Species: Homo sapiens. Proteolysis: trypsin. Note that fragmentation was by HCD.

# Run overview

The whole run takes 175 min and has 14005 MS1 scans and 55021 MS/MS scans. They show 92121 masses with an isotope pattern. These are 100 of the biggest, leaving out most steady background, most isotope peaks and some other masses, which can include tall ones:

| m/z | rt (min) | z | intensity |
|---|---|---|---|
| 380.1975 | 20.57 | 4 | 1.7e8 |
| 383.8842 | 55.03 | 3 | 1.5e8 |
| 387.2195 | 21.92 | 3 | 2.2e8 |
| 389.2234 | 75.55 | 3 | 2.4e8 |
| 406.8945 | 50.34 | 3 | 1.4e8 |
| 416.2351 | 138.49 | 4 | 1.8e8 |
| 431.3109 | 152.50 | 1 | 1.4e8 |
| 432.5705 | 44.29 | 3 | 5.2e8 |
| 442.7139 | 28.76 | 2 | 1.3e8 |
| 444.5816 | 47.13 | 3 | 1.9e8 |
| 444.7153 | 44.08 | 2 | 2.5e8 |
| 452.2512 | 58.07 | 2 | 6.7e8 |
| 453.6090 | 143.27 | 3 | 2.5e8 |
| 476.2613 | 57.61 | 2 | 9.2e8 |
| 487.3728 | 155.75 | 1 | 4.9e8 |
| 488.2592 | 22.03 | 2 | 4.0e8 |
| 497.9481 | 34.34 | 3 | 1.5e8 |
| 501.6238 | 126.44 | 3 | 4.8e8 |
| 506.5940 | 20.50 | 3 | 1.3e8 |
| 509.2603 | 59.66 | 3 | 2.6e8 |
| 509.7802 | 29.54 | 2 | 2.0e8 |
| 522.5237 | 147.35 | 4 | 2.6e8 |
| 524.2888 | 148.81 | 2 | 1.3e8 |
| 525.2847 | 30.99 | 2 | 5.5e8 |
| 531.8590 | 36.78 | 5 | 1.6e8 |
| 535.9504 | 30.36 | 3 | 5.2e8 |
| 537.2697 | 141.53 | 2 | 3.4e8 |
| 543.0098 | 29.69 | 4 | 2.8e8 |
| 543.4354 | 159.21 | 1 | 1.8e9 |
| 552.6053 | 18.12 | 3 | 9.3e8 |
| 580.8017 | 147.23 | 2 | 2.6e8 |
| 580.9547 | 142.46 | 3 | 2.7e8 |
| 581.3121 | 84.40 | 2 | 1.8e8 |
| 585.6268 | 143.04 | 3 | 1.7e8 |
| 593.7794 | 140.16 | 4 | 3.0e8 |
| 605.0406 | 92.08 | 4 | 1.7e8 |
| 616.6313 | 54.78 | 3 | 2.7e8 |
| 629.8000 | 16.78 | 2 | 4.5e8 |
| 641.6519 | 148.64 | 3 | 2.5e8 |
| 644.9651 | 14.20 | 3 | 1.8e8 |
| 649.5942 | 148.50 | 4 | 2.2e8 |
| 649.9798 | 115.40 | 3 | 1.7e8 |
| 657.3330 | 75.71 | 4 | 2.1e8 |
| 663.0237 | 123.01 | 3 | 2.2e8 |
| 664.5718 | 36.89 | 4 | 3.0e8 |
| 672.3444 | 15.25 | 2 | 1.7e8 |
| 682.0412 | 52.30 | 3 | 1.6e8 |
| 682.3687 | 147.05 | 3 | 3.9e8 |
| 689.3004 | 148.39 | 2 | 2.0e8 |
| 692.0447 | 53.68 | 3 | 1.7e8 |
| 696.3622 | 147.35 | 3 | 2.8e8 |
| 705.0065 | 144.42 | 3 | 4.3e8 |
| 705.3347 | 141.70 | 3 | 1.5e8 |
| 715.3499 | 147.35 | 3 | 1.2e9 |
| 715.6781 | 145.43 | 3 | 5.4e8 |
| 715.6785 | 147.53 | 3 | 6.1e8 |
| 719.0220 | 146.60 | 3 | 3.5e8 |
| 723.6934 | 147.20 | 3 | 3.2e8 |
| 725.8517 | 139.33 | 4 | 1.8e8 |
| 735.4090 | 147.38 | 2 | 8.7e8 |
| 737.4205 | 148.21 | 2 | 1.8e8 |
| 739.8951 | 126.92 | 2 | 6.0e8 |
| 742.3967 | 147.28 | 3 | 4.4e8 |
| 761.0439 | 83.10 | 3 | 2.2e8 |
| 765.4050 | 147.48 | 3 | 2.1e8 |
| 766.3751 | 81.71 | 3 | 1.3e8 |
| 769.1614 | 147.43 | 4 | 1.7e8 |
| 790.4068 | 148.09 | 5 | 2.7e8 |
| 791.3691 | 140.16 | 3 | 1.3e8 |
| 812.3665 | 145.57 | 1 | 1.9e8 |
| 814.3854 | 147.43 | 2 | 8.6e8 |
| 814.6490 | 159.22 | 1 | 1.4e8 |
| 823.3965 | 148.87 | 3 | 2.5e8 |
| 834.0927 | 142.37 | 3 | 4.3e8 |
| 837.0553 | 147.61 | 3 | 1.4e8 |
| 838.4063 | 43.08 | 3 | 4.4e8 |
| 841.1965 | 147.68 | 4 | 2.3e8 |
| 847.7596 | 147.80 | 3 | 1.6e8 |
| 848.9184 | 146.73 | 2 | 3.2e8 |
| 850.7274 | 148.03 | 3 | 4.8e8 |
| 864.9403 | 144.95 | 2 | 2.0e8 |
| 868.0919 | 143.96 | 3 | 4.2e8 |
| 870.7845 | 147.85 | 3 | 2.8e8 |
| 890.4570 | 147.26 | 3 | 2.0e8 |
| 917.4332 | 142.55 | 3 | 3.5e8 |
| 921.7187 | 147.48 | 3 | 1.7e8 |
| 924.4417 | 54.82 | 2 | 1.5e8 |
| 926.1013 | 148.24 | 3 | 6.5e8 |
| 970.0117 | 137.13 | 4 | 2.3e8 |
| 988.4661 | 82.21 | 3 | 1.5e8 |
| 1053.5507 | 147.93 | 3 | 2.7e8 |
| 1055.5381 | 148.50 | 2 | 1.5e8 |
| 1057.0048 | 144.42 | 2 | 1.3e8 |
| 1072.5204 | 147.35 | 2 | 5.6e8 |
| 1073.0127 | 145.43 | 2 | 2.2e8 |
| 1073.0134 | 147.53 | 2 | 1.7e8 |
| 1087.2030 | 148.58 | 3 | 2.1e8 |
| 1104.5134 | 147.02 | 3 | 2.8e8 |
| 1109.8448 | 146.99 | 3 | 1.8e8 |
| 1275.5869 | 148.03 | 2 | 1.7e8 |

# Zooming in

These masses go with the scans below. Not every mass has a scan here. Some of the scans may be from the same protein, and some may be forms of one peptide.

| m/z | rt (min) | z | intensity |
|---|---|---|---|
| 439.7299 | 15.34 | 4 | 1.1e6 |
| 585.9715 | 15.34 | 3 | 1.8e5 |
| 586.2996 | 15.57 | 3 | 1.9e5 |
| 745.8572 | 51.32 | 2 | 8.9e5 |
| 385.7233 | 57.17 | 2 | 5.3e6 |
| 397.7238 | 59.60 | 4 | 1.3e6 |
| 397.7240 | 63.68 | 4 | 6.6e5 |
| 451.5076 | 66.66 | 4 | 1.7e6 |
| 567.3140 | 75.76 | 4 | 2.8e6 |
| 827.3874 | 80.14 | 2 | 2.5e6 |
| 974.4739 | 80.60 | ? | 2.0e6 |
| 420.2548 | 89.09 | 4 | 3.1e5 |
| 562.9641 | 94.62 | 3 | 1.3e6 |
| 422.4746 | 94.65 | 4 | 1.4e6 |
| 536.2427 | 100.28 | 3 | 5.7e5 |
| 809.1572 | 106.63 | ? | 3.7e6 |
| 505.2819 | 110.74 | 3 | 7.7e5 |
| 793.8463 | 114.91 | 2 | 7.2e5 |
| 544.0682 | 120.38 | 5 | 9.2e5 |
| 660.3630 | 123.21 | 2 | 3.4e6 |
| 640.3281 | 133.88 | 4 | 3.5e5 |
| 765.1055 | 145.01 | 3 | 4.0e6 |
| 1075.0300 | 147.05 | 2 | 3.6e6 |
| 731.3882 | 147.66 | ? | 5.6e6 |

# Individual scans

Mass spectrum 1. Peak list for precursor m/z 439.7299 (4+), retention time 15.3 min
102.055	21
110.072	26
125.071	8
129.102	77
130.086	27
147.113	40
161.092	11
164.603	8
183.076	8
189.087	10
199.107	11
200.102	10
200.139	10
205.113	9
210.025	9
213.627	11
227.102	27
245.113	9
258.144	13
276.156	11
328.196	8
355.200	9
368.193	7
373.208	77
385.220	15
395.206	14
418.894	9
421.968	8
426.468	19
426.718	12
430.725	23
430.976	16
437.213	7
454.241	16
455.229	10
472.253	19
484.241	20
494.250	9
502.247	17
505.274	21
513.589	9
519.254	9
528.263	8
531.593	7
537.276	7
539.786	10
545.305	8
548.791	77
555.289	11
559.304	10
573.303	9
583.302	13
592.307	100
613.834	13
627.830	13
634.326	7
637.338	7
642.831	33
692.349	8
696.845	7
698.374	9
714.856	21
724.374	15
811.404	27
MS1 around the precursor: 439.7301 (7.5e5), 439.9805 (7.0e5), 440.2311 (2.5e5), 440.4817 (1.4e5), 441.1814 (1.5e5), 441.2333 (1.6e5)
Ranking: {"KAQGSTSSTRLHEPEK": 0.99}
Source protein: Tyrosine-protein phosphatase non-receptor type substrate 1 (SIRPA, P78324)
Assigned peaks: 147.113 = y(1) | 276.156 = y(2) | 373.208 = y(3) | 502.247 = y(4) | 505.274 = y(8)++ | 548.791 = y(9)++ | 592.307 = y(10)++ | 395.206 = y(10)+++ | 642.831 = y(11)++ | 714.856 = y(13)++ | 200.139 = b(2) | 328.196 = b(3) | 164.603 = b(3)++ | 385.220 = b(4) | 472.253 = b(5) | 573.303 = b(6) | 559.304 = b(11)++ | 627.830 = b(12)++ | 418.894 = b(12)+++ | 692.349 = b(13)++ | 494.250 = b(14)+++ | 537.276 = b(15)+++ | 129.102 = y(1)-H2O | 130.086 = y(1)-NH3 | 258.144 = y(2)-H2O | 355.200 = y(3)-H2O | 484.241 = y(4)-H2O | 539.786 = y(9)-H2O++ | 583.302 = y(10)-H2O++ | 634.326 = y(11)-NH3++ | 368.193 = b(4)-NH3 | 454.241 = b(5)-H2O | 455.229 = b(5)-NH3 | 555.289 = b(6)-H2O | 545.305 = a(6) | 161.092 = internal-ST-CO | 189.087 = internal-ST | 199.107 = internal-EP-CO | 200.102 = internal-AQ | 227.102 = internal-EP | 102.055 = immonium E | 110.072 = immonium H

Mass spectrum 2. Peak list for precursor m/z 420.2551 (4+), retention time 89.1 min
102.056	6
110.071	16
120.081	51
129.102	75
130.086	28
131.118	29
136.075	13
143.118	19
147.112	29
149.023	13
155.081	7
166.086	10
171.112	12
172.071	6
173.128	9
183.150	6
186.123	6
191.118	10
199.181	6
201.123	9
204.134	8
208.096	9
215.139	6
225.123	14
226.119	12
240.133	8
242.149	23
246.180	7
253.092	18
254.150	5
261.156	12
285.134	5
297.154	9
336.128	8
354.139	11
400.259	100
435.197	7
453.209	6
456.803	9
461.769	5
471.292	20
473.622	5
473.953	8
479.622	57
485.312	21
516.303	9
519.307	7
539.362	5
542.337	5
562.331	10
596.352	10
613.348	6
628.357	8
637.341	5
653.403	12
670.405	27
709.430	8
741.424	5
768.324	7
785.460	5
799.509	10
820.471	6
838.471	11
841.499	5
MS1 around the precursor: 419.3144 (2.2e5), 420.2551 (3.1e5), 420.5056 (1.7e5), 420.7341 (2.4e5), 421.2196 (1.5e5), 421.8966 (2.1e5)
Ranking: {"LQPTARGLLEKAPGVK": 0.90}
Source protein: Dual specificity testis-specific protein kinase 2 (TESK2, Q96S53)
Assigned peaks: 147.112 = y(1) | 246.180 = y(2) | 400.259 = y(4) | 471.292 = y(5) | 670.405 = y(13)++ | 479.622 = y(14)+++ | 242.149 = b(2) | 129.102 = y(1)-H2O | 130.086 = y(1)-NH3 | 225.123 = b(2)-NH3 | 820.471 = b(8)-NH3 | 226.119 = internal-APG | 254.150 = internal-PGV | 596.352 = internal-PTARGL | 102.056 = immonium E
Probable co-eluting peptide: DHTVSGNGLGIRIVGGK/4 at m/z 420.73, with 204.134 = y(2) | 253.092 = b(2) | 261.156 = y(3) | 354.139 = b(3) | 453.209 = b(4) | 768.324 = b(8) | 799.509 = y(8)

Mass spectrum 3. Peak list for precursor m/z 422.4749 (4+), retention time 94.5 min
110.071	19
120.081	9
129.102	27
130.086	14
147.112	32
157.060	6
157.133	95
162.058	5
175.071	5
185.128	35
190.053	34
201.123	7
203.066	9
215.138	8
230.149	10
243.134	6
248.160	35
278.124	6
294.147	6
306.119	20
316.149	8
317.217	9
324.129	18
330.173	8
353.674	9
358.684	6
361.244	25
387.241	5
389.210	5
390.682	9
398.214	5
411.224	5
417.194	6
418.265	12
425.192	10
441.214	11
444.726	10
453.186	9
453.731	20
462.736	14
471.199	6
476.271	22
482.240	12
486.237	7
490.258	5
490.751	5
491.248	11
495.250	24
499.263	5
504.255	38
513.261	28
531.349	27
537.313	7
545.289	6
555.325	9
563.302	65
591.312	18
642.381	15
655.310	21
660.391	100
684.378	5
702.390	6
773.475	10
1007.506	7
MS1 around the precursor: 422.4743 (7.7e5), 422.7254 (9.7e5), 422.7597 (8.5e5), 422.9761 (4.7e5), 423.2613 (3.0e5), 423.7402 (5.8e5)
Ranking: {"EGHFPRVTTVSDLTK": 0.99}
Source protein: Tyrosine-protein phosphatase non-receptor type substrate 1 (SIRPA, P78324) (or a close relative)
Assigned peaks: 147.112 = y(1) | 248.160 = y(2) | 361.244 = y(3) | 476.271 = y(4) | 563.302 = y(5) | 324.129 = b(3) | 471.199 = b(4) | 462.736 = b(8)++ | 513.261 = b(9)++ | 129.102 = y(1)-H2O | 130.086 = y(1)-NH3 | 230.149 = y(2)-H2O | 545.289 = y(5)-H2O | 306.119 = b(3)-H2O | 453.186 = b(4)-H2O | 353.674 = b(6)-H2O++ | 453.731 = b(8)-H2O++ | 1007.506 = b(9)-H2O | 504.255 = b(9)-H2O++ | 655.310 = b(12)-NH3++ | 175.071 = internal-SD-CO | 201.123 = internal-VT | 203.066 = internal-SD | 215.138 = internal-LT | 316.149 = internal-SDL | 417.194 = internal-SDLT | 555.325 = internal-PRVTT | 110.071 = immonium H | 120.081 = immonium F
Probable co-eluting peptide: ALELTGLK/2 at m/z 422.76, with 185.128 = b(2) | 317.217 = y(3) | 418.265 = y(4) | 531.349 = y(5) | 660.391 = y(6) | 773.475 = y(7)

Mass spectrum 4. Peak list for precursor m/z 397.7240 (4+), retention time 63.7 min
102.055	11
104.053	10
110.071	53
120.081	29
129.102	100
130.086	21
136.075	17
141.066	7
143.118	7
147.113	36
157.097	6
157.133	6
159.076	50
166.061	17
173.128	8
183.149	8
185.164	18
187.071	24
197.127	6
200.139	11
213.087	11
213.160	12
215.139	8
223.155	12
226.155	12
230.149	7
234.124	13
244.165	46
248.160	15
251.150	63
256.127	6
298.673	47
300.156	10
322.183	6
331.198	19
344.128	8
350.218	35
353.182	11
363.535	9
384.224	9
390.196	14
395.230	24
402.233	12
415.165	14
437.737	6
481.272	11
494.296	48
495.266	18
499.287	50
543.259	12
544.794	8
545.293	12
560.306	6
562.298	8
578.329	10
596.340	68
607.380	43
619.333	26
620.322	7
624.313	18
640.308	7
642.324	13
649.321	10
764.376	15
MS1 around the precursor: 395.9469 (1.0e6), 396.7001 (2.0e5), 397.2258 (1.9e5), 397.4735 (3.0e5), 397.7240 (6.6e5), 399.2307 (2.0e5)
Ranking: {"VLHPDMAKVPPASPK as its M+1 isotope": 0.90}
Source protein: Protein piccolo (PCLO, Q9Y6V0)
Assigned peaks: 147.113 = y(1) | 244.165 = y(2) | 331.198 = y(3) | 402.233 = y(4) | 499.287 = y(5) | 596.340 = y(6) | 298.673 = y(6)++ | 619.333 = y(12)++ | 213.160 = b(2) | 350.218 = b(3) | 562.298 = b(5) | 764.376 = b(7) | 544.794 = b(10)++ | 363.535 = b(10)+++ | 129.102 = y(1)-H2O | 130.086 = y(1)-NH3 | 226.155 = y(2)-H2O | 157.097 = y(3)-H2O++ | 384.224 = y(4)-H2O | 481.272 = y(5)-H2O | 578.329 = y(6)-H2O | 437.737 = b(8)-H2O++ | 185.164 = a(2) | 141.066 = internal-AS-H2O | 159.076 = internal-AS | 197.127 = internal-VP | 200.139 = internal-AK | 213.087 = internal-PD | 223.155 = internal-LH-CO | 251.150 = internal-LH | 256.127 = internal-PAS | 344.128 = internal-PDM | 353.182 = internal-PPAS | 415.165 = internal-PDMA | 543.259 = internal-PDMAK | 642.324 = internal-PDMAKV | 104.053 = immonium M | 110.071 = immonium H | 545.293 = b(10)++ isotope

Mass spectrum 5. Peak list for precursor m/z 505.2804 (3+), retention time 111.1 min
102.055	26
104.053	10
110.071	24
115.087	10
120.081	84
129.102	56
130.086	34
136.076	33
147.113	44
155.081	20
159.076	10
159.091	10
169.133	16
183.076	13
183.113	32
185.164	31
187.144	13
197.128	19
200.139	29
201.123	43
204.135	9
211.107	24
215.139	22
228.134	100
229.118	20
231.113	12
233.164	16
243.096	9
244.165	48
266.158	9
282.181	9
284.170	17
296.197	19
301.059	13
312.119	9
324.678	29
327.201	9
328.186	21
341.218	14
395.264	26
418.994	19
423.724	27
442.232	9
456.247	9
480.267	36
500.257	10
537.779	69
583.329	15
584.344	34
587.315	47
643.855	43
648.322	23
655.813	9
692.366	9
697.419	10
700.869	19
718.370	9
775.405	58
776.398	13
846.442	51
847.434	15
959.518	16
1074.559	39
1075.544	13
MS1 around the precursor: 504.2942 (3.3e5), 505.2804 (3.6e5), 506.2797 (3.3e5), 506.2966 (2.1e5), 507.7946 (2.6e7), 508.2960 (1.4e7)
Ranking: {"LNLVDLAGSERQAK": 0.99}
Source protein: Kinesin-like protein KIF3B (KIF3B, O15066)
Assigned peaks: 147.113 = y(1) | 775.405 = y(7) | 846.442 = y(8) | 423.724 = y(8)++ | 959.518 = y(9) | 480.267 = y(9)++ | 1074.559 = y(10) | 537.779 = y(10)++ | 587.315 = y(11)++ | 643.855 = y(12)++ | 228.134 = b(2) | 341.218 = b(3) | 129.102 = y(1)-H2O | 130.086 = y(1)-NH3 | 201.123 = y(2)-NH3 | 692.366 = y(13)-NH3++ | 211.107 = b(2)-NH3 | 200.139 = a(2) | 229.118 = internal-DL | 327.201 = internal-NLV | 328.186 = internal-LVD | 442.232 = internal-NLVD | 102.055 = immonium E

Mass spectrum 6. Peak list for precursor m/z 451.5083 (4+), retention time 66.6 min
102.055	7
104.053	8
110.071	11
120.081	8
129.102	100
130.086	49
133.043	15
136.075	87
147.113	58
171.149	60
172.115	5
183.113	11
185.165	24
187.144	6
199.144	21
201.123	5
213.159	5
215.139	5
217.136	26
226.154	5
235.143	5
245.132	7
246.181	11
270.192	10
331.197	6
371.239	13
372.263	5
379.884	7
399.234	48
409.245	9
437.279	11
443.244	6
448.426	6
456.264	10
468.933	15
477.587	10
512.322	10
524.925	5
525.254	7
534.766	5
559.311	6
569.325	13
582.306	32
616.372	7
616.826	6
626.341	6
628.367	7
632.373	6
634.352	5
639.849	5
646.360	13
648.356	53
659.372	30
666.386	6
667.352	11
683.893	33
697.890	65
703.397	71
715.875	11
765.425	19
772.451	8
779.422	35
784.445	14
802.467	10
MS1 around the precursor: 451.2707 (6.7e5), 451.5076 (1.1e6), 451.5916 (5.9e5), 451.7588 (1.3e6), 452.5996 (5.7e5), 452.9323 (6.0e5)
Ranking: {"RLELKERPDTGVYVK": 0.99}
Source protein: Kinesin-like protein KIF3B (KIF3B, O15066)
Assigned peaks: 147.113 = y(1) | 246.181 = y(2) | 409.245 = y(3) | 666.386 = y(6) | 582.306 = y(10)++ | 646.360 = y(11)++ | 468.933 = y(12)+++ | 270.192 = b(2) | 399.234 = b(3) | 512.322 = b(4) | 569.325 = b(9)++ | 379.884 = b(9)+++ | 648.356 = b(11)++ | 697.890 = b(12)++ | 779.422 = b(13)++ | 129.102 = y(1)-H2O | 130.086 = y(1)-NH3 | 639.849 = b(11)-NH3++ | 371.239 = a(3) | 102.055 = immonium E | 136.075 = immonium Y

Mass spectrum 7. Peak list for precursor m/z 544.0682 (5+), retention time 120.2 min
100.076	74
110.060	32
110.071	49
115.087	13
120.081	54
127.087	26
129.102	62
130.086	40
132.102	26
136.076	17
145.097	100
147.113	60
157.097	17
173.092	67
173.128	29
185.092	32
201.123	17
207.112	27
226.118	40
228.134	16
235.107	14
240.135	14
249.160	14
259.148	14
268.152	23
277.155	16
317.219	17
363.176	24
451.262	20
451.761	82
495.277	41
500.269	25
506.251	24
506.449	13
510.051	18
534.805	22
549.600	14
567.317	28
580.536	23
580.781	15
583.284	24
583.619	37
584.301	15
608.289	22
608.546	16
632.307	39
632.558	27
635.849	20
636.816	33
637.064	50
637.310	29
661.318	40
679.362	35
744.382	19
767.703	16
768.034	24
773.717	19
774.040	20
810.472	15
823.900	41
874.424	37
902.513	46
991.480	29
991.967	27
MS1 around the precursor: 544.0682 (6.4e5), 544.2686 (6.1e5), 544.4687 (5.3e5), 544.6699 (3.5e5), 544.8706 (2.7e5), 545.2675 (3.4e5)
Ranking: {"ATPQHTVSFTC[+57.0215]ESHGFSPRDITLK": 0.90}
Source protein: Tyrosine-protein phosphatase non-receptor type substrate 1 (SIRPA, P78324) (or a close relative)
Assigned peaks: 147.113 = y(1) | 249.160 = y(6)+++ | 567.317 = y(10)++ | 635.849 = y(11)++ | 679.362 = y(12)++ | 823.900 = y(14)++ | 549.600 = y(14)+++ | 874.424 = y(15)++ | 583.284 = y(15)+++ | 632.307 = y(16)+++ | 991.480 = y(17)++ | 661.318 = y(17)+++ | 773.717 = y(20)+++ | 173.092 = b(2) | 129.102 = y(1)-H2O | 130.086 = y(1)-NH3 | 145.097 = a(2) | 363.176 = internal-PQH | 110.071 = immonium H | 120.081 = immonium F | 583.619 = y(15)+++ isotope

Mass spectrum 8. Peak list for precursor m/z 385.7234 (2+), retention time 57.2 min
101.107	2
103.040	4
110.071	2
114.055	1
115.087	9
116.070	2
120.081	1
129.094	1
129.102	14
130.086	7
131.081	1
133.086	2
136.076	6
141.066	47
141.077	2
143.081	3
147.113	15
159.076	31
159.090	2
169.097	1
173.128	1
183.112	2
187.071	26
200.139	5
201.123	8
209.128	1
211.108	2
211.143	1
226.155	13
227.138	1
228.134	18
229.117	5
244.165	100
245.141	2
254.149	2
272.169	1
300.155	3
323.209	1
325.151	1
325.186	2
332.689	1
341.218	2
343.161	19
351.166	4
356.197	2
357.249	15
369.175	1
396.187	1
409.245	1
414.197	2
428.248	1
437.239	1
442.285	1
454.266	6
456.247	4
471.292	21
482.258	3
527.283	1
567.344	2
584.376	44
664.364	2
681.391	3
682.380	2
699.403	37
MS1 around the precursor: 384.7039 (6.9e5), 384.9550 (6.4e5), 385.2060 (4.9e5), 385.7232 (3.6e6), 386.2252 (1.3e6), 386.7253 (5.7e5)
Ranking: {"ADLNLPK": 0.99}
Source protein: Tyrosine-protein phosphatase non-receptor type substrate 1 (SIRPA, P78324)
Assigned peaks: 147.113 = y(1) | 244.165 = y(2) | 357.249 = y(3) | 471.292 = y(4) | 584.376 = y(5) | 699.403 = y(6) | 187.071 = b(2) | 300.155 = b(3) | 414.197 = b(4) | 527.283 = b(5) | 129.102 = y(1)-H2O | 130.086 = y(1)-NH3 | 226.155 = y(2)-H2O | 227.138 = y(2)-NH3 | 454.266 = y(4)-NH3 | 567.344 = y(5)-NH3 | 681.391 = y(6)-H2O | 682.380 = y(6)-NH3 | 396.187 = b(4)-H2O | 159.076 = a(2) | 200.139 = internal-LN-CO | 201.123 = internal-DL-CO | 211.143 = internal-LP | 228.134 = internal-LN | 229.117 = internal-DL | 325.186 = internal-NLP | 341.218 = internal-LNL | 343.161 = internal-DLN | 456.247 = internal-DLNL | 101.107 = immonium K

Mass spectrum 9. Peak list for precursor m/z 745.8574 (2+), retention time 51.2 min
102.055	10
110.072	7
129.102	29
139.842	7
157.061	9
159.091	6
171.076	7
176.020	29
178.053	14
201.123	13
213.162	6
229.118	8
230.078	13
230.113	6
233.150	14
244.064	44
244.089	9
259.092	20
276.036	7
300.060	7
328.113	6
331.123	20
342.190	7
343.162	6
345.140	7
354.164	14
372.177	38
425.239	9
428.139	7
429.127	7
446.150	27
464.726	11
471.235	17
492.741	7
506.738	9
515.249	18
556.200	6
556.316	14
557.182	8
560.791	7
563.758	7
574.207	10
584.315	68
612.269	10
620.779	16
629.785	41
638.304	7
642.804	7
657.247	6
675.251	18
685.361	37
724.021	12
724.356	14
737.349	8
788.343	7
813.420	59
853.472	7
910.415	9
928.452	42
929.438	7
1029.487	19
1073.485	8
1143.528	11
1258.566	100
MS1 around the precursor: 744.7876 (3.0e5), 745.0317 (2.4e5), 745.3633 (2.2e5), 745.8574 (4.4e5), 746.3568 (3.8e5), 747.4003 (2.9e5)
Ranking: {"NAREITQDTNDIT": 0.99}
Source protein: Tyrosine-protein phosphatase non-receptor type substrate 1 (SIRPA, P78324)
Assigned peaks: 233.150 = y(2) | 342.190 = b(3) | 471.235 = b(4) | 584.315 = b(5) | 685.361 = b(6) | 813.420 = b(7) | 928.452 = b(8) | 464.726 = b(8)++ | 1029.487 = b(9) | 515.249 = b(9)++ | 1143.528 = b(10) | 1258.566 = b(11) | 629.785 = b(11)++ | 102.055 = y(1)-H2O | 788.343 = y(7)-H2O | 506.738 = b(9)-NH3++ | 563.758 = b(10)-NH3++ | 620.779 = b(11)-H2O++ | 556.316 = a(5) | 737.349 = parent-NH3++ | 201.123 = internal-DI-CO | 229.118 = internal-DI | 230.078 = internal-ND | 230.113 = internal-TQ | 331.123 = internal-DTN | 343.162 = internal-NDI | 345.140 = internal-TQD | 446.150 = internal-DTND

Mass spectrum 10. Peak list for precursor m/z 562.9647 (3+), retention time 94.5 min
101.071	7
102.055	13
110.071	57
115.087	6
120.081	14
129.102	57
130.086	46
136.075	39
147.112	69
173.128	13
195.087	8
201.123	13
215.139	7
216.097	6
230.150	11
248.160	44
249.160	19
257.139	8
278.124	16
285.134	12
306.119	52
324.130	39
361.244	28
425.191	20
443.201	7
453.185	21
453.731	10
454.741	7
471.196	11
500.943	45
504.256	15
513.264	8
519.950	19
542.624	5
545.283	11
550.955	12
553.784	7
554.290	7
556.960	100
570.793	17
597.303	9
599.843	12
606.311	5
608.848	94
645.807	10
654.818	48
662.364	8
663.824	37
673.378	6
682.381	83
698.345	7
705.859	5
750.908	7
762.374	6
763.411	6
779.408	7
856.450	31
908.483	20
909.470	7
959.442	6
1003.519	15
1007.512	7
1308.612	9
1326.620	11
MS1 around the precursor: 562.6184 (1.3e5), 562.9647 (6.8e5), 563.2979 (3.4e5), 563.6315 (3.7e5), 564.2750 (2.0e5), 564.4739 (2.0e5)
Same neutral mass as scan 3, at another charge and at about the same time. Recurring here: scan 3's b(3), b(4), b(9)++, y(1), y(2) and y(3).
Ranking: {"EGHFPRVTTVSDLTK": 0.99}
Source protein: Tyrosine-protein phosphatase non-receptor type substrate 1 (SIRPA, P78324) (or a close relative)
Assigned peaks: 147.112 = y(1) | 248.160 = y(2) | 361.244 = y(3) | 662.364 = y(6) | 763.411 = y(7) | 608.848 = y(11)++ | 682.381 = y(12)++ | 750.908 = y(13)++ | 500.943 = y(13)+++ | 519.950 = y(14)+++ | 324.130 = b(3) | 471.196 = b(4) | 513.264 = b(9)++ | 606.311 = b(11)++ | 663.824 = b(12)++ | 129.102 = y(1)-H2O | 130.086 = y(1)-NH3 | 230.150 = y(2)-H2O | 599.843 = y(11)-H2O++ | 673.378 = y(12)-H2O++ | 306.119 = b(3)-H2O | 453.185 = b(4)-H2O | 453.731 = b(8)-H2O++ | 1007.512 = b(9)-H2O | 504.256 = b(9)-H2O++ | 553.784 = b(10)-H2O++ | 597.303 = b(11)-H2O++ | 654.818 = b(12)-H2O++ | 762.374 = b(14)-NH3++ | 102.055 = a(1) | 443.201 = a(4) | 556.960 = parent-H2O+++ | 173.128 = internal-VT-CO | 195.087 = internal-GH | 201.123 = internal-VT | 215.139 = internal-LT | 257.139 = internal-HF-CO | 285.134 = internal-HF | 110.071 = immonium H | 120.081 = immonium F | 554.290 = b(10)-H2O++ isotope

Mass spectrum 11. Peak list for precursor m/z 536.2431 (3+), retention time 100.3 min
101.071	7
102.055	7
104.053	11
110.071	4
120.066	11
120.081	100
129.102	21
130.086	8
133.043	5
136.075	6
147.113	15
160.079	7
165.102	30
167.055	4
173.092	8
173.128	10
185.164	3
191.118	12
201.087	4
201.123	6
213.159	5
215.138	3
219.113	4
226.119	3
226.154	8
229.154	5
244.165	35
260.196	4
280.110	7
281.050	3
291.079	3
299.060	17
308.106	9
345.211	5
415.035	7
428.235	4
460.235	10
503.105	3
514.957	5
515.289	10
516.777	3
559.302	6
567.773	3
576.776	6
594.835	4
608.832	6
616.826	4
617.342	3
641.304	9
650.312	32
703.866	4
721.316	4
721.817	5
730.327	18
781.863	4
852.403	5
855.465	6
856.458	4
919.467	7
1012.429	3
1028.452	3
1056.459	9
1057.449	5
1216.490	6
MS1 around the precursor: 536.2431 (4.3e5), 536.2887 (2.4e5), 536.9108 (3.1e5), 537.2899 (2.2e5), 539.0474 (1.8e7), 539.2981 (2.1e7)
Ranking: {"FC[+57.0215]FSNRMSTMTPK": 0.99}
Source protein: Transmembrane emp24 domain-containing protein 2 (TMED2, Q15363)
Assigned peaks: 147.113 = y(1) | 244.165 = y(2) | 345.211 = y(3) | 576.776 = y(10)++ | 650.312 = y(11)++ | 730.327 = y(12)++ | 308.106 = b(2) | 129.102 = y(1)-H2O | 130.086 = y(1)-NH3 | 226.154 = y(2)-H2O | 567.773 = y(10)-H2O++ | 641.304 = y(11)-H2O++ | 721.316 = y(12)-H2O++ | 280.110 = a(2) | 104.053 = immonium M | 120.081 = immonium F | 133.043 = immonium C(cam) | 721.817 = y(12)-H2O++ isotope

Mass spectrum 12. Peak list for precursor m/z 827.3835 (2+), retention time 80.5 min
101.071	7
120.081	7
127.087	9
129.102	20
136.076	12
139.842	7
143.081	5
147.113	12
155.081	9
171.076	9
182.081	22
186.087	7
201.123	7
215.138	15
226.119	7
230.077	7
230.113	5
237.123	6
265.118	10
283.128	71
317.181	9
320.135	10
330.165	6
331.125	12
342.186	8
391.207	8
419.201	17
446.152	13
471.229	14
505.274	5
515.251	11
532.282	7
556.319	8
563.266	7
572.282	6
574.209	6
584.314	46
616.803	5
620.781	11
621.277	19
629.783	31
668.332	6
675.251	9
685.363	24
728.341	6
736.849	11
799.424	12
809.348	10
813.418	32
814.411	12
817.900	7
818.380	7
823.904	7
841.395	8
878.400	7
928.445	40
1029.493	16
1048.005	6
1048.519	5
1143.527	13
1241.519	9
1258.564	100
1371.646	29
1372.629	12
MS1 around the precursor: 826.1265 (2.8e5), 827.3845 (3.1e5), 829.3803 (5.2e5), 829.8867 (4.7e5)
Against scan 9, this peptide measures about 163.05 Da heavier. The peaks in common include that scan's b(6), b(7), b(8), b(9), b(9)++, b(10), b(11) and b(11)++.
Ranking: {"NAREITQDTNDITY": 0.99}
Source protein: Tyrosine-protein phosphatase non-receptor type substrate 1 (SIRPA, P78324)
Assigned peaks: 182.081 = y(1) | 283.128 = y(2) | 186.087 = b(2) | 342.186 = b(3) | 471.229 = b(4) | 584.314 = b(5) | 685.363 = b(6) | 813.418 = b(7) | 928.445 = b(8) | 1029.493 = b(9) | 515.251 = b(9)++ | 1143.527 = b(10) | 1258.564 = b(11) | 629.783 = b(11)++ | 1371.646 = b(12) | 736.849 = b(13)++ | 265.118 = y(2)-H2O | 668.332 = b(6)-NH3 | 563.266 = b(10)-H2O++ | 1241.519 = b(11)-NH3 | 620.781 = b(11)-H2O++ | 621.277 = b(11)-NH3++ | 728.341 = b(13)-NH3++ | 556.319 = a(5) | 818.380 = parent-H2O++ | 215.138 = internal-IT | 230.077 = internal-ND | 230.113 = internal-TQ | 330.165 = internal-DIT | 331.125 = internal-DTN | 446.152 = internal-DTND | 101.071 = immonium Q | 136.076 = immonium Y

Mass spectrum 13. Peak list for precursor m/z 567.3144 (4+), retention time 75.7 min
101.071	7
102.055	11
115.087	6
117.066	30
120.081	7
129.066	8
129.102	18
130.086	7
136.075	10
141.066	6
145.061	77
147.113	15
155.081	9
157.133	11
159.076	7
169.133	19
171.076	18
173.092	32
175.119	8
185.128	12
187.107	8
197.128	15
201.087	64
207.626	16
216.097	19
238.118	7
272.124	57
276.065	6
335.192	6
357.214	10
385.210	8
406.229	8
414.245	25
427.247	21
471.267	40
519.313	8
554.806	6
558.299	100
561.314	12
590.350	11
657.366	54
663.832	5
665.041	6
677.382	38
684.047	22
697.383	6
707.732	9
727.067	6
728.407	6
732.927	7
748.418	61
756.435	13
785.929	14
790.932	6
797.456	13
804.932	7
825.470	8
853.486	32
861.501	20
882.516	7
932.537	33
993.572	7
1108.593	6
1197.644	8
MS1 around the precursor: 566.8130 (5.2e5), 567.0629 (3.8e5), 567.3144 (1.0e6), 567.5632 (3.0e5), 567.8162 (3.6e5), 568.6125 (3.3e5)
Ranking: {"SGAGTELSVRAKPSAPVVSGPAAR as its M+1 isotope": 0.99}
Source protein: Tyrosine-protein phosphatase non-receptor type substrate 1 (SIRPA, P78324) (or a close relative)
Assigned peaks: 175.119 = y(1) | 414.245 = y(4) | 207.626 = y(4)++ | 471.267 = y(5) | 558.299 = y(6) | 657.366 = y(7) | 756.435 = y(8) | 853.486 = y(9) | 427.247 = y(9)++ | 554.806 = y(12)++ | 825.470 = y(17)++ | 665.041 = y(20)+++ | 684.047 = y(21)+++ | 707.732 = y(22)+++ | 145.061 = b(2) | 216.097 = b(3) | 804.932 = b(17)++ | 117.066 = a(2) | 101.071 = internal-GA-CO | 129.066 = internal-GA | 141.066 = internal-GT-H2O | 155.081 = internal-GP | 159.076 = internal-GT | 169.133 = internal-PV-CO | 187.107 = internal-SV | 197.128 = internal-PV | 102.055 = immonium E

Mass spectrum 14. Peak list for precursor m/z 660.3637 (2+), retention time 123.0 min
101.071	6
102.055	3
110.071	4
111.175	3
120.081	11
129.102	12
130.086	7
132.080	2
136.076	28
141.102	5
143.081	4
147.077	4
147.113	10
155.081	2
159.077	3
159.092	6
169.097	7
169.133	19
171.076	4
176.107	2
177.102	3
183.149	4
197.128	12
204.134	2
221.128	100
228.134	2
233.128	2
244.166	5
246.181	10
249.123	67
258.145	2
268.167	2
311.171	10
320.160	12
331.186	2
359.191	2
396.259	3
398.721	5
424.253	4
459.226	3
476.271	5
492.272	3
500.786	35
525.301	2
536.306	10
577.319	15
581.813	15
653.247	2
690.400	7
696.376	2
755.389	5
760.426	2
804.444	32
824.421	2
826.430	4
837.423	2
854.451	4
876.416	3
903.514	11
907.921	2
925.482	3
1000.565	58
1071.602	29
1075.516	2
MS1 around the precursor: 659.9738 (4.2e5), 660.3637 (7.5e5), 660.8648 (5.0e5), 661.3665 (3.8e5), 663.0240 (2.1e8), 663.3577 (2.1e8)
Ranking: {"TFAPVNITTEVK": 0.99}
Source protein: Elongation factor 1-alpha 2 (EEF1A2, Q05639)
Assigned peaks: 147.113 = y(1) | 246.181 = y(2) | 476.271 = y(4) | 577.319 = y(5) | 690.400 = y(6) | 804.444 = y(7) | 903.514 = y(8) | 1000.565 = y(9) | 500.786 = y(9)++ | 1071.602 = y(10) | 536.306 = y(10)++ | 249.123 = b(2) | 320.160 = b(3) | 129.102 = y(1)-H2O | 130.086 = y(1)-NH3 | 492.272 = y(9)-NH3++ | 221.128 = a(2) | 141.102 = internal-AP-CO | 169.097 = internal-AP | 169.133 = internal-PV-CO | 197.128 = internal-PV | 228.134 = internal-NI | 268.167 = internal-APV | 311.171 = internal-PVN | 424.253 = internal-PVNI | 525.301 = internal-PVNIT | 102.055 = immonium E | 120.081 = immonium F

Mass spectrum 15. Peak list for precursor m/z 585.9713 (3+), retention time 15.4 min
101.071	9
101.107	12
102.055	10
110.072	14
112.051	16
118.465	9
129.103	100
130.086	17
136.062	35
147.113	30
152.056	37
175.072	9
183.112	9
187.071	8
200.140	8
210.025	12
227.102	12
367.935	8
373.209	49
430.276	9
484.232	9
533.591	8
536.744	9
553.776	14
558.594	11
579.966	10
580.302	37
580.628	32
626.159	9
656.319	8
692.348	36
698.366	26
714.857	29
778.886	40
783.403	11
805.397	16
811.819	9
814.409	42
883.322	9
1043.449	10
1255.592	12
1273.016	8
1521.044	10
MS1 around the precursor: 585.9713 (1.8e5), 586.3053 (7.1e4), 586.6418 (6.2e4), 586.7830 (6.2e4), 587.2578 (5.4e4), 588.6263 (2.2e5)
Same neutral mass as scan 1, at another charge and at about the same time. Shared peaks include scan 1's b(2), b(13)++, y(1), y(3) and y(13)++.
Ranking: {"KAQGSTSSTRLHEPEK": 0.90}
Source protein: Tyrosine-protein phosphatase non-receptor type substrate 1 (SIRPA, P78324)
Assigned peaks: 147.113 = y(1) | 373.209 = y(3) | 714.857 = y(13)++ | 778.886 = y(14)++ | 814.409 = y(15)++ | 200.140 = b(2) | 692.348 = b(13)++ | 805.397 = b(15)++ | 129.103 = y(1)-H2O | 130.086 = y(1)-NH3 | 484.232 = y(4)-H2O | 183.112 = b(2)-NH3 | 101.107 = a(1) | 579.966 = parent-H2O+++ | 580.302 = parent-NH3+++ | 175.072 = internal-SS | 227.102 = internal-EP | 101.071 = immonium Q | 102.055 = immonium E | 110.072 = immonium H

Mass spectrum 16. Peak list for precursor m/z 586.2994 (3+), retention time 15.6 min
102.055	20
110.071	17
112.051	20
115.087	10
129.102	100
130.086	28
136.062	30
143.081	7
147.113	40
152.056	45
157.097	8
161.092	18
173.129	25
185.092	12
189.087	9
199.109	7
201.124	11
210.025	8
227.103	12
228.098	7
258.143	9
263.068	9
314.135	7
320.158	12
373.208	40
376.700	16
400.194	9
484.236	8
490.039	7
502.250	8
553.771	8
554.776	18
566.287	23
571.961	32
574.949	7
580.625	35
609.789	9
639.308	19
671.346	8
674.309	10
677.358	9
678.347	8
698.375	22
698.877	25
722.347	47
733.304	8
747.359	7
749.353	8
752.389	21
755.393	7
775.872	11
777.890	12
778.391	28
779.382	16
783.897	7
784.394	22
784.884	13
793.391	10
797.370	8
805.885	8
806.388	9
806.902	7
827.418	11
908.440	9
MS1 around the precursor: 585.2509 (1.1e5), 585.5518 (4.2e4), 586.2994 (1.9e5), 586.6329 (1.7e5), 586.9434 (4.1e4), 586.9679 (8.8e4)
Compared with scan 15, the neutral mass is about 0.98 Da heavier. The peaks in common include scan 15's y(1) and y(3). Shifted by that mass, divided by the ion's charge: scan 15's b(15)++ to 805.885, y(14)++ to 779.382.
Ranking: {"KAQ[+0.9840]GSTSSTRLHEPEK": 0.75}
Source protein: Tyrosine-protein phosphatase non-receptor type substrate 1 (SIRPA, P78324), if the peptide is right
Assigned peaks: 147.113 = y(1) | 373.208 = y(3) | 502.250 = y(4) | 639.308 = y(5) | 320.158 = y(5)++ | 752.389 = y(6) | 376.700 = y(6)++ | 779.382 = y(14)++ | 805.885 = b(15)++ | 129.102 = y(1)-H2O | 130.086 = y(1)-NH3 | 258.143 = y(2)-H2O | 484.236 = y(4)-H2O | 806.388 = y(15)-NH3++ | 185.092 = b(4)-NH3++ | 797.370 = b(15)-NH3++ | 580.625 = parent-NH3+++ | 102.055 = immonium E | 110.071 = immonium H

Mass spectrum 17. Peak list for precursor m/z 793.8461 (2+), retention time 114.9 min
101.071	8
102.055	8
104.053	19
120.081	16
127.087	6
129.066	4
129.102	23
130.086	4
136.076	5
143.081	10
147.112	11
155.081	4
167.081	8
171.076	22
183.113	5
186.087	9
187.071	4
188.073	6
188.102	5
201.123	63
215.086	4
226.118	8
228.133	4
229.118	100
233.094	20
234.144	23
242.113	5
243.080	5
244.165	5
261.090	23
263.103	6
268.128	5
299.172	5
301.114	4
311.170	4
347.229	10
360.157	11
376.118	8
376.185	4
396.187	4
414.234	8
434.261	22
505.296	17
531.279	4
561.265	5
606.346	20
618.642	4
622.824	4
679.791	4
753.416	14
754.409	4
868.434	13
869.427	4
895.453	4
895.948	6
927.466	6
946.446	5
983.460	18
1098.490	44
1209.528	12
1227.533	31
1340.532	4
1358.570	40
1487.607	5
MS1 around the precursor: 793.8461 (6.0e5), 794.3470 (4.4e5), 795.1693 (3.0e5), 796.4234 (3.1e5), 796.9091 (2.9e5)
Ranking: {"VEMEDDDFTASLSK": 0.99}
Source protein: Voltage-dependent calcium channel subunit alpha-2/delta-1 (CACNA2D1, P54289)
Assigned peaks: 147.112 = y(1) | 234.144 = y(2) | 347.229 = y(3) | 434.261 = y(4) | 505.296 = y(5) | 606.346 = y(6) | 753.416 = y(7) | 868.434 = y(8) | 983.460 = y(9) | 1098.490 = y(10) | 1227.533 = y(11) | 1358.570 = y(12) | 679.791 = y(12)++ | 1487.607 = y(13) | 229.118 = b(2) | 360.157 = b(3) | 129.102 = y(1)-H2O | 130.086 = y(1)-NH3 | 1209.528 = y(11)-H2O | 201.123 = a(2) | 233.094 = internal-EM-CO | 243.080 = internal-EM-H2O | 261.090 = internal-EM | 263.103 = internal-DF | 376.118 = internal-MED | 102.055 = immonium E | 104.053 = immonium M | 120.081 = immonium F

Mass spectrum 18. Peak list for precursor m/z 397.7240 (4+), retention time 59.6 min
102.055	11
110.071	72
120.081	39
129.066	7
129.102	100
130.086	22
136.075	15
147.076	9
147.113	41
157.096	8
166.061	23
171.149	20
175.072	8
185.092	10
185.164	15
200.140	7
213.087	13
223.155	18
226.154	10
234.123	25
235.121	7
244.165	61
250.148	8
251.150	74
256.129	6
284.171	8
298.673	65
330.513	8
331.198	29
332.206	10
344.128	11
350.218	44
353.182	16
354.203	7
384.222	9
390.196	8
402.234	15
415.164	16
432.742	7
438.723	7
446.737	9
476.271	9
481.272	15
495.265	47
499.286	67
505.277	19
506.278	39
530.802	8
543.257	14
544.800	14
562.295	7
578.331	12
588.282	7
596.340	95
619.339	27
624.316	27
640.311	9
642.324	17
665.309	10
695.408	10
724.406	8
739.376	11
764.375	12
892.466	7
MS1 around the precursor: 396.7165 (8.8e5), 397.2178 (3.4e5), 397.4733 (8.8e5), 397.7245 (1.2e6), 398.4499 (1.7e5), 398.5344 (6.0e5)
Ranking: {"VLHPDMAKVPPASPK as its M+1 isotope": 0.90}
Source protein: Protein piccolo (PCLO, Q9Y6V0)
Assigned peaks: 147.113 = y(1) | 244.165 = y(2) | 331.198 = y(3) | 402.234 = y(4) | 499.286 = y(5) | 250.148 = y(5)++ | 596.340 = y(6) | 298.673 = y(6)++ | 695.408 = y(7) | 619.339 = y(12)++ | 350.218 = b(3) | 562.295 = b(5) | 764.375 = b(7) | 892.466 = b(8) | 446.737 = b(8)++ | 544.800 = b(10)++ | 129.102 = y(1)-H2O | 130.086 = y(1)-NH3 | 226.154 = y(2)-H2O | 157.096 = y(3)-H2O++ | 384.222 = y(4)-H2O | 481.272 = y(5)-H2O | 578.331 = y(6)-H2O | 332.206 = b(3)-H2O | 185.164 = a(2) | 185.092 = internal-SP | 200.140 = internal-AK | 213.087 = internal-PD | 223.155 = internal-LH-CO | 235.121 = internal-HP | 251.150 = internal-LH | 256.129 = internal-PAS | 344.128 = internal-PDM | 353.182 = internal-PPAS | 415.164 = internal-PDMA | 543.257 = internal-PDMAK | 642.324 = internal-PDMAKV | 110.071 = immonium H

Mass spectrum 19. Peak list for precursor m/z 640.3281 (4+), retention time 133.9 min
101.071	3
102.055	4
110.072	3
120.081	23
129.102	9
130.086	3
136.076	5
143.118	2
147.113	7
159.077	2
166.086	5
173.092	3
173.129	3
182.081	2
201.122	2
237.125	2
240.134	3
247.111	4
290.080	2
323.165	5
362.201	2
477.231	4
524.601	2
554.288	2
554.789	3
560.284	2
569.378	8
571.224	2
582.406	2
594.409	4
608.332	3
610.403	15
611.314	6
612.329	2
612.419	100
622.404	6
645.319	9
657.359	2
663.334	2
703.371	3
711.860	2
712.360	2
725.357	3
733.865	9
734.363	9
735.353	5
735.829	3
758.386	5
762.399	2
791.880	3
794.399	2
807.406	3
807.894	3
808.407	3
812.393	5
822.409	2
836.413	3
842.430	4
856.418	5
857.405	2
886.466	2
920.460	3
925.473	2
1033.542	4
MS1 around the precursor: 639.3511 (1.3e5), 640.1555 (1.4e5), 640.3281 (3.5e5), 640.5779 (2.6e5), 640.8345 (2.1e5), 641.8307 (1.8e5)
Ranking: {"EAVC[+57.0215]EKLIFPERIDPNPADSQK as its M+2 isotope": 0.90}
Source protein: TIP41-like protein (TIPRL, O75663)
Assigned peaks: 147.113 = y(1) | 362.201 = y(3) | 477.231 = y(4) | 645.319 = y(6) | 323.165 = y(6)++ | 856.418 = y(8) | 733.865 = y(13)++ | 807.406 = y(14)++ | 129.102 = y(1)-H2O | 130.086 = y(1)-NH3 | 725.357 = y(13)-NH3++ | 571.224 = b(5)-H2O | 812.393 = b(7)-H2O | 925.473 = b(8)-H2O | 842.430 = b(14)-NH3++ | 102.055 = a(1) | 173.092 = a(2) | 611.314 = internal-PERID | 101.071 = immonium Q | 120.081 = immonium F | 734.363 = y(13)++ isotope

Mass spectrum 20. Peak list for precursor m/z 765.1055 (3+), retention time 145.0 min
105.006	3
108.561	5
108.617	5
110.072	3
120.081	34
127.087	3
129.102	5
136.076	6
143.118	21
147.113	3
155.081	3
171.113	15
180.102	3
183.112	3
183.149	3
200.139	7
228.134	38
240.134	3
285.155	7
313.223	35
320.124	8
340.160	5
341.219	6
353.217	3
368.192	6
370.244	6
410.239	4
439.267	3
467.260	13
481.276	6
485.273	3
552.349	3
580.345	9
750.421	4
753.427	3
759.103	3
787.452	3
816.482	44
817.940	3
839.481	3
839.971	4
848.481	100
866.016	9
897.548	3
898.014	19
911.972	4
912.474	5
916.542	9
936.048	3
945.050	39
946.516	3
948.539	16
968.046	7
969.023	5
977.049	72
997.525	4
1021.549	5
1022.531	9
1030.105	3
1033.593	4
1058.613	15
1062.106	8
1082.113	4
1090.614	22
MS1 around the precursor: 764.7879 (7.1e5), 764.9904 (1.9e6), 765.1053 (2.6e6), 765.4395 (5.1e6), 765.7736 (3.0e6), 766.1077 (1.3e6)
Ranking: {"IGGIGTVPVGRVETGILRP[+15.9949]GMVV": 0.90, "IGGIGTVPVGRVETGILRPGM[+15.9949]VV": 0.05}
Source protein: Elongation factor 1-alpha 2 (EEF1A2, Q05639)
Assigned peaks for the leading candidate: 787.452 = y(7) | 750.421 = y(14)++ | 848.481 = y(16)++ | 898.014 = y(17)++ | 948.539 = y(18)++ | 977.049 = y(19)++ | 1033.593 = y(20)++ | 1062.106 = y(21)++ | 1090.614 = y(22)++ | 171.113 = b(2) | 228.134 = b(3) | 341.219 = b(4) | 945.050 = b(19)++ | 839.481 = y(16)-H2O++ | 839.971 = y(16)-NH3++ | 968.046 = y(19)-H2O++ | 481.276 = b(6)-H2O | 580.345 = b(7)-H2O | 936.048 = b(19)-H2O++ | 143.118 = a(2) | 200.139 = a(3) | 313.223 = a(4) | 759.103 = parent-H2O+++ | 285.155 = internal-GGIG | 353.217 = internal-VPVG

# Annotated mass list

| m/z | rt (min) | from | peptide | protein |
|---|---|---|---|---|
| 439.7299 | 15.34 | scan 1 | KAQGSTSSTRLHEPEK | SIRPA |
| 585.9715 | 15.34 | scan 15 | KAQGSTSSTRLHEPEK | SIRPA |
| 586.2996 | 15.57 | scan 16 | KAQ[+0.9840]GSTSSTRLHEPEK (uncertain) | SIRPA, if the peptide is right |
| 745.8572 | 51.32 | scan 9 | NAREITQDTNDIT | SIRPA |
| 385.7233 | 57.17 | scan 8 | ADLNLPK | SIRPA |
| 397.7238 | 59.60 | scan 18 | VLHPDMAKVPPASPK as its M+1 isotope | PCLO |
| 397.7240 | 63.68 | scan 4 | VLHPDMAKVPPASPK as its M+1 isotope | PCLO |
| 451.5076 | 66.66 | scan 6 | RLELKERPDTGVYVK | KIF3B |
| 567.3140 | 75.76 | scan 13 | SGAGTELSVRAKPSAPVVSGPAAR as its M+1 isotope | SIRPA (or a close relative) |
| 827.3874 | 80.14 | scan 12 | NAREITQDTNDITY | SIRPA |
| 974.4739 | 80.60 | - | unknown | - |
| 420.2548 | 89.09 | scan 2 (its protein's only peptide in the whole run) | LQPTARGLLEKAPGVK | TESK2 (rests on one peptide) |
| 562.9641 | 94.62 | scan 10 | EGHFPRVTTVSDLTK | SIRPA (or a close relative) |
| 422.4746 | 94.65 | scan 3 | EGHFPRVTTVSDLTK | SIRPA (or a close relative) |
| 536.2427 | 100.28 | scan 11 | FC[+57.0215]FSNRMSTMTPK | TMED2 |
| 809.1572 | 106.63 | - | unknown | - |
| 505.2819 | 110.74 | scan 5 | LNLVDLAGSERQAK | KIF3B |
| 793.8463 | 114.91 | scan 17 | VEMEDDDFTASLSK | CACNA2D1 |
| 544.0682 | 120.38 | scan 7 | ATPQHTVSFTC[+57.0215]ESHGFSPRDITLK | SIRPA (or a close relative) |
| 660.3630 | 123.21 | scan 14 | TFAPVNITTEVK | EEF1A2 |
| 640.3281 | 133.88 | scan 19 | EAVC[+57.0215]EKLIFPERIDPNPADSQK as its M+2 isotope | TIPRL |
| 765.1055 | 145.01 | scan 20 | IGGIGTVPVGRVETGILRP[+15.9949]GMVV (site uncertain) | EEF1A2 |
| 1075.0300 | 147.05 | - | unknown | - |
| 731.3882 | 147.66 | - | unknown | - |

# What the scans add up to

- Scans 1, 3, 7, 8, 9, 10, 12, 13 and 15: 7 peptides of Tyrosine-protein phosphatase non-receptor type substrate 1 (SIRPA, P78324). These scans cover residues 84-98, 136-183 and 400-436 of its 504 residues. 3 of the peptides could also come from a close relative. Scan 16 may belong here too.
- Scans 5 and 6: 2 peptides of Kinesin-like protein KIF3B (KIF3B, O15066). These scans cover residues 163-177 and 241-254 of its 747 residues.
- Scans 14 and 20: 2 peptides of Elongation factor 1-alpha 2 (EEF1A2, Q05639). These scans cover residues 256-290 of its 463 residues.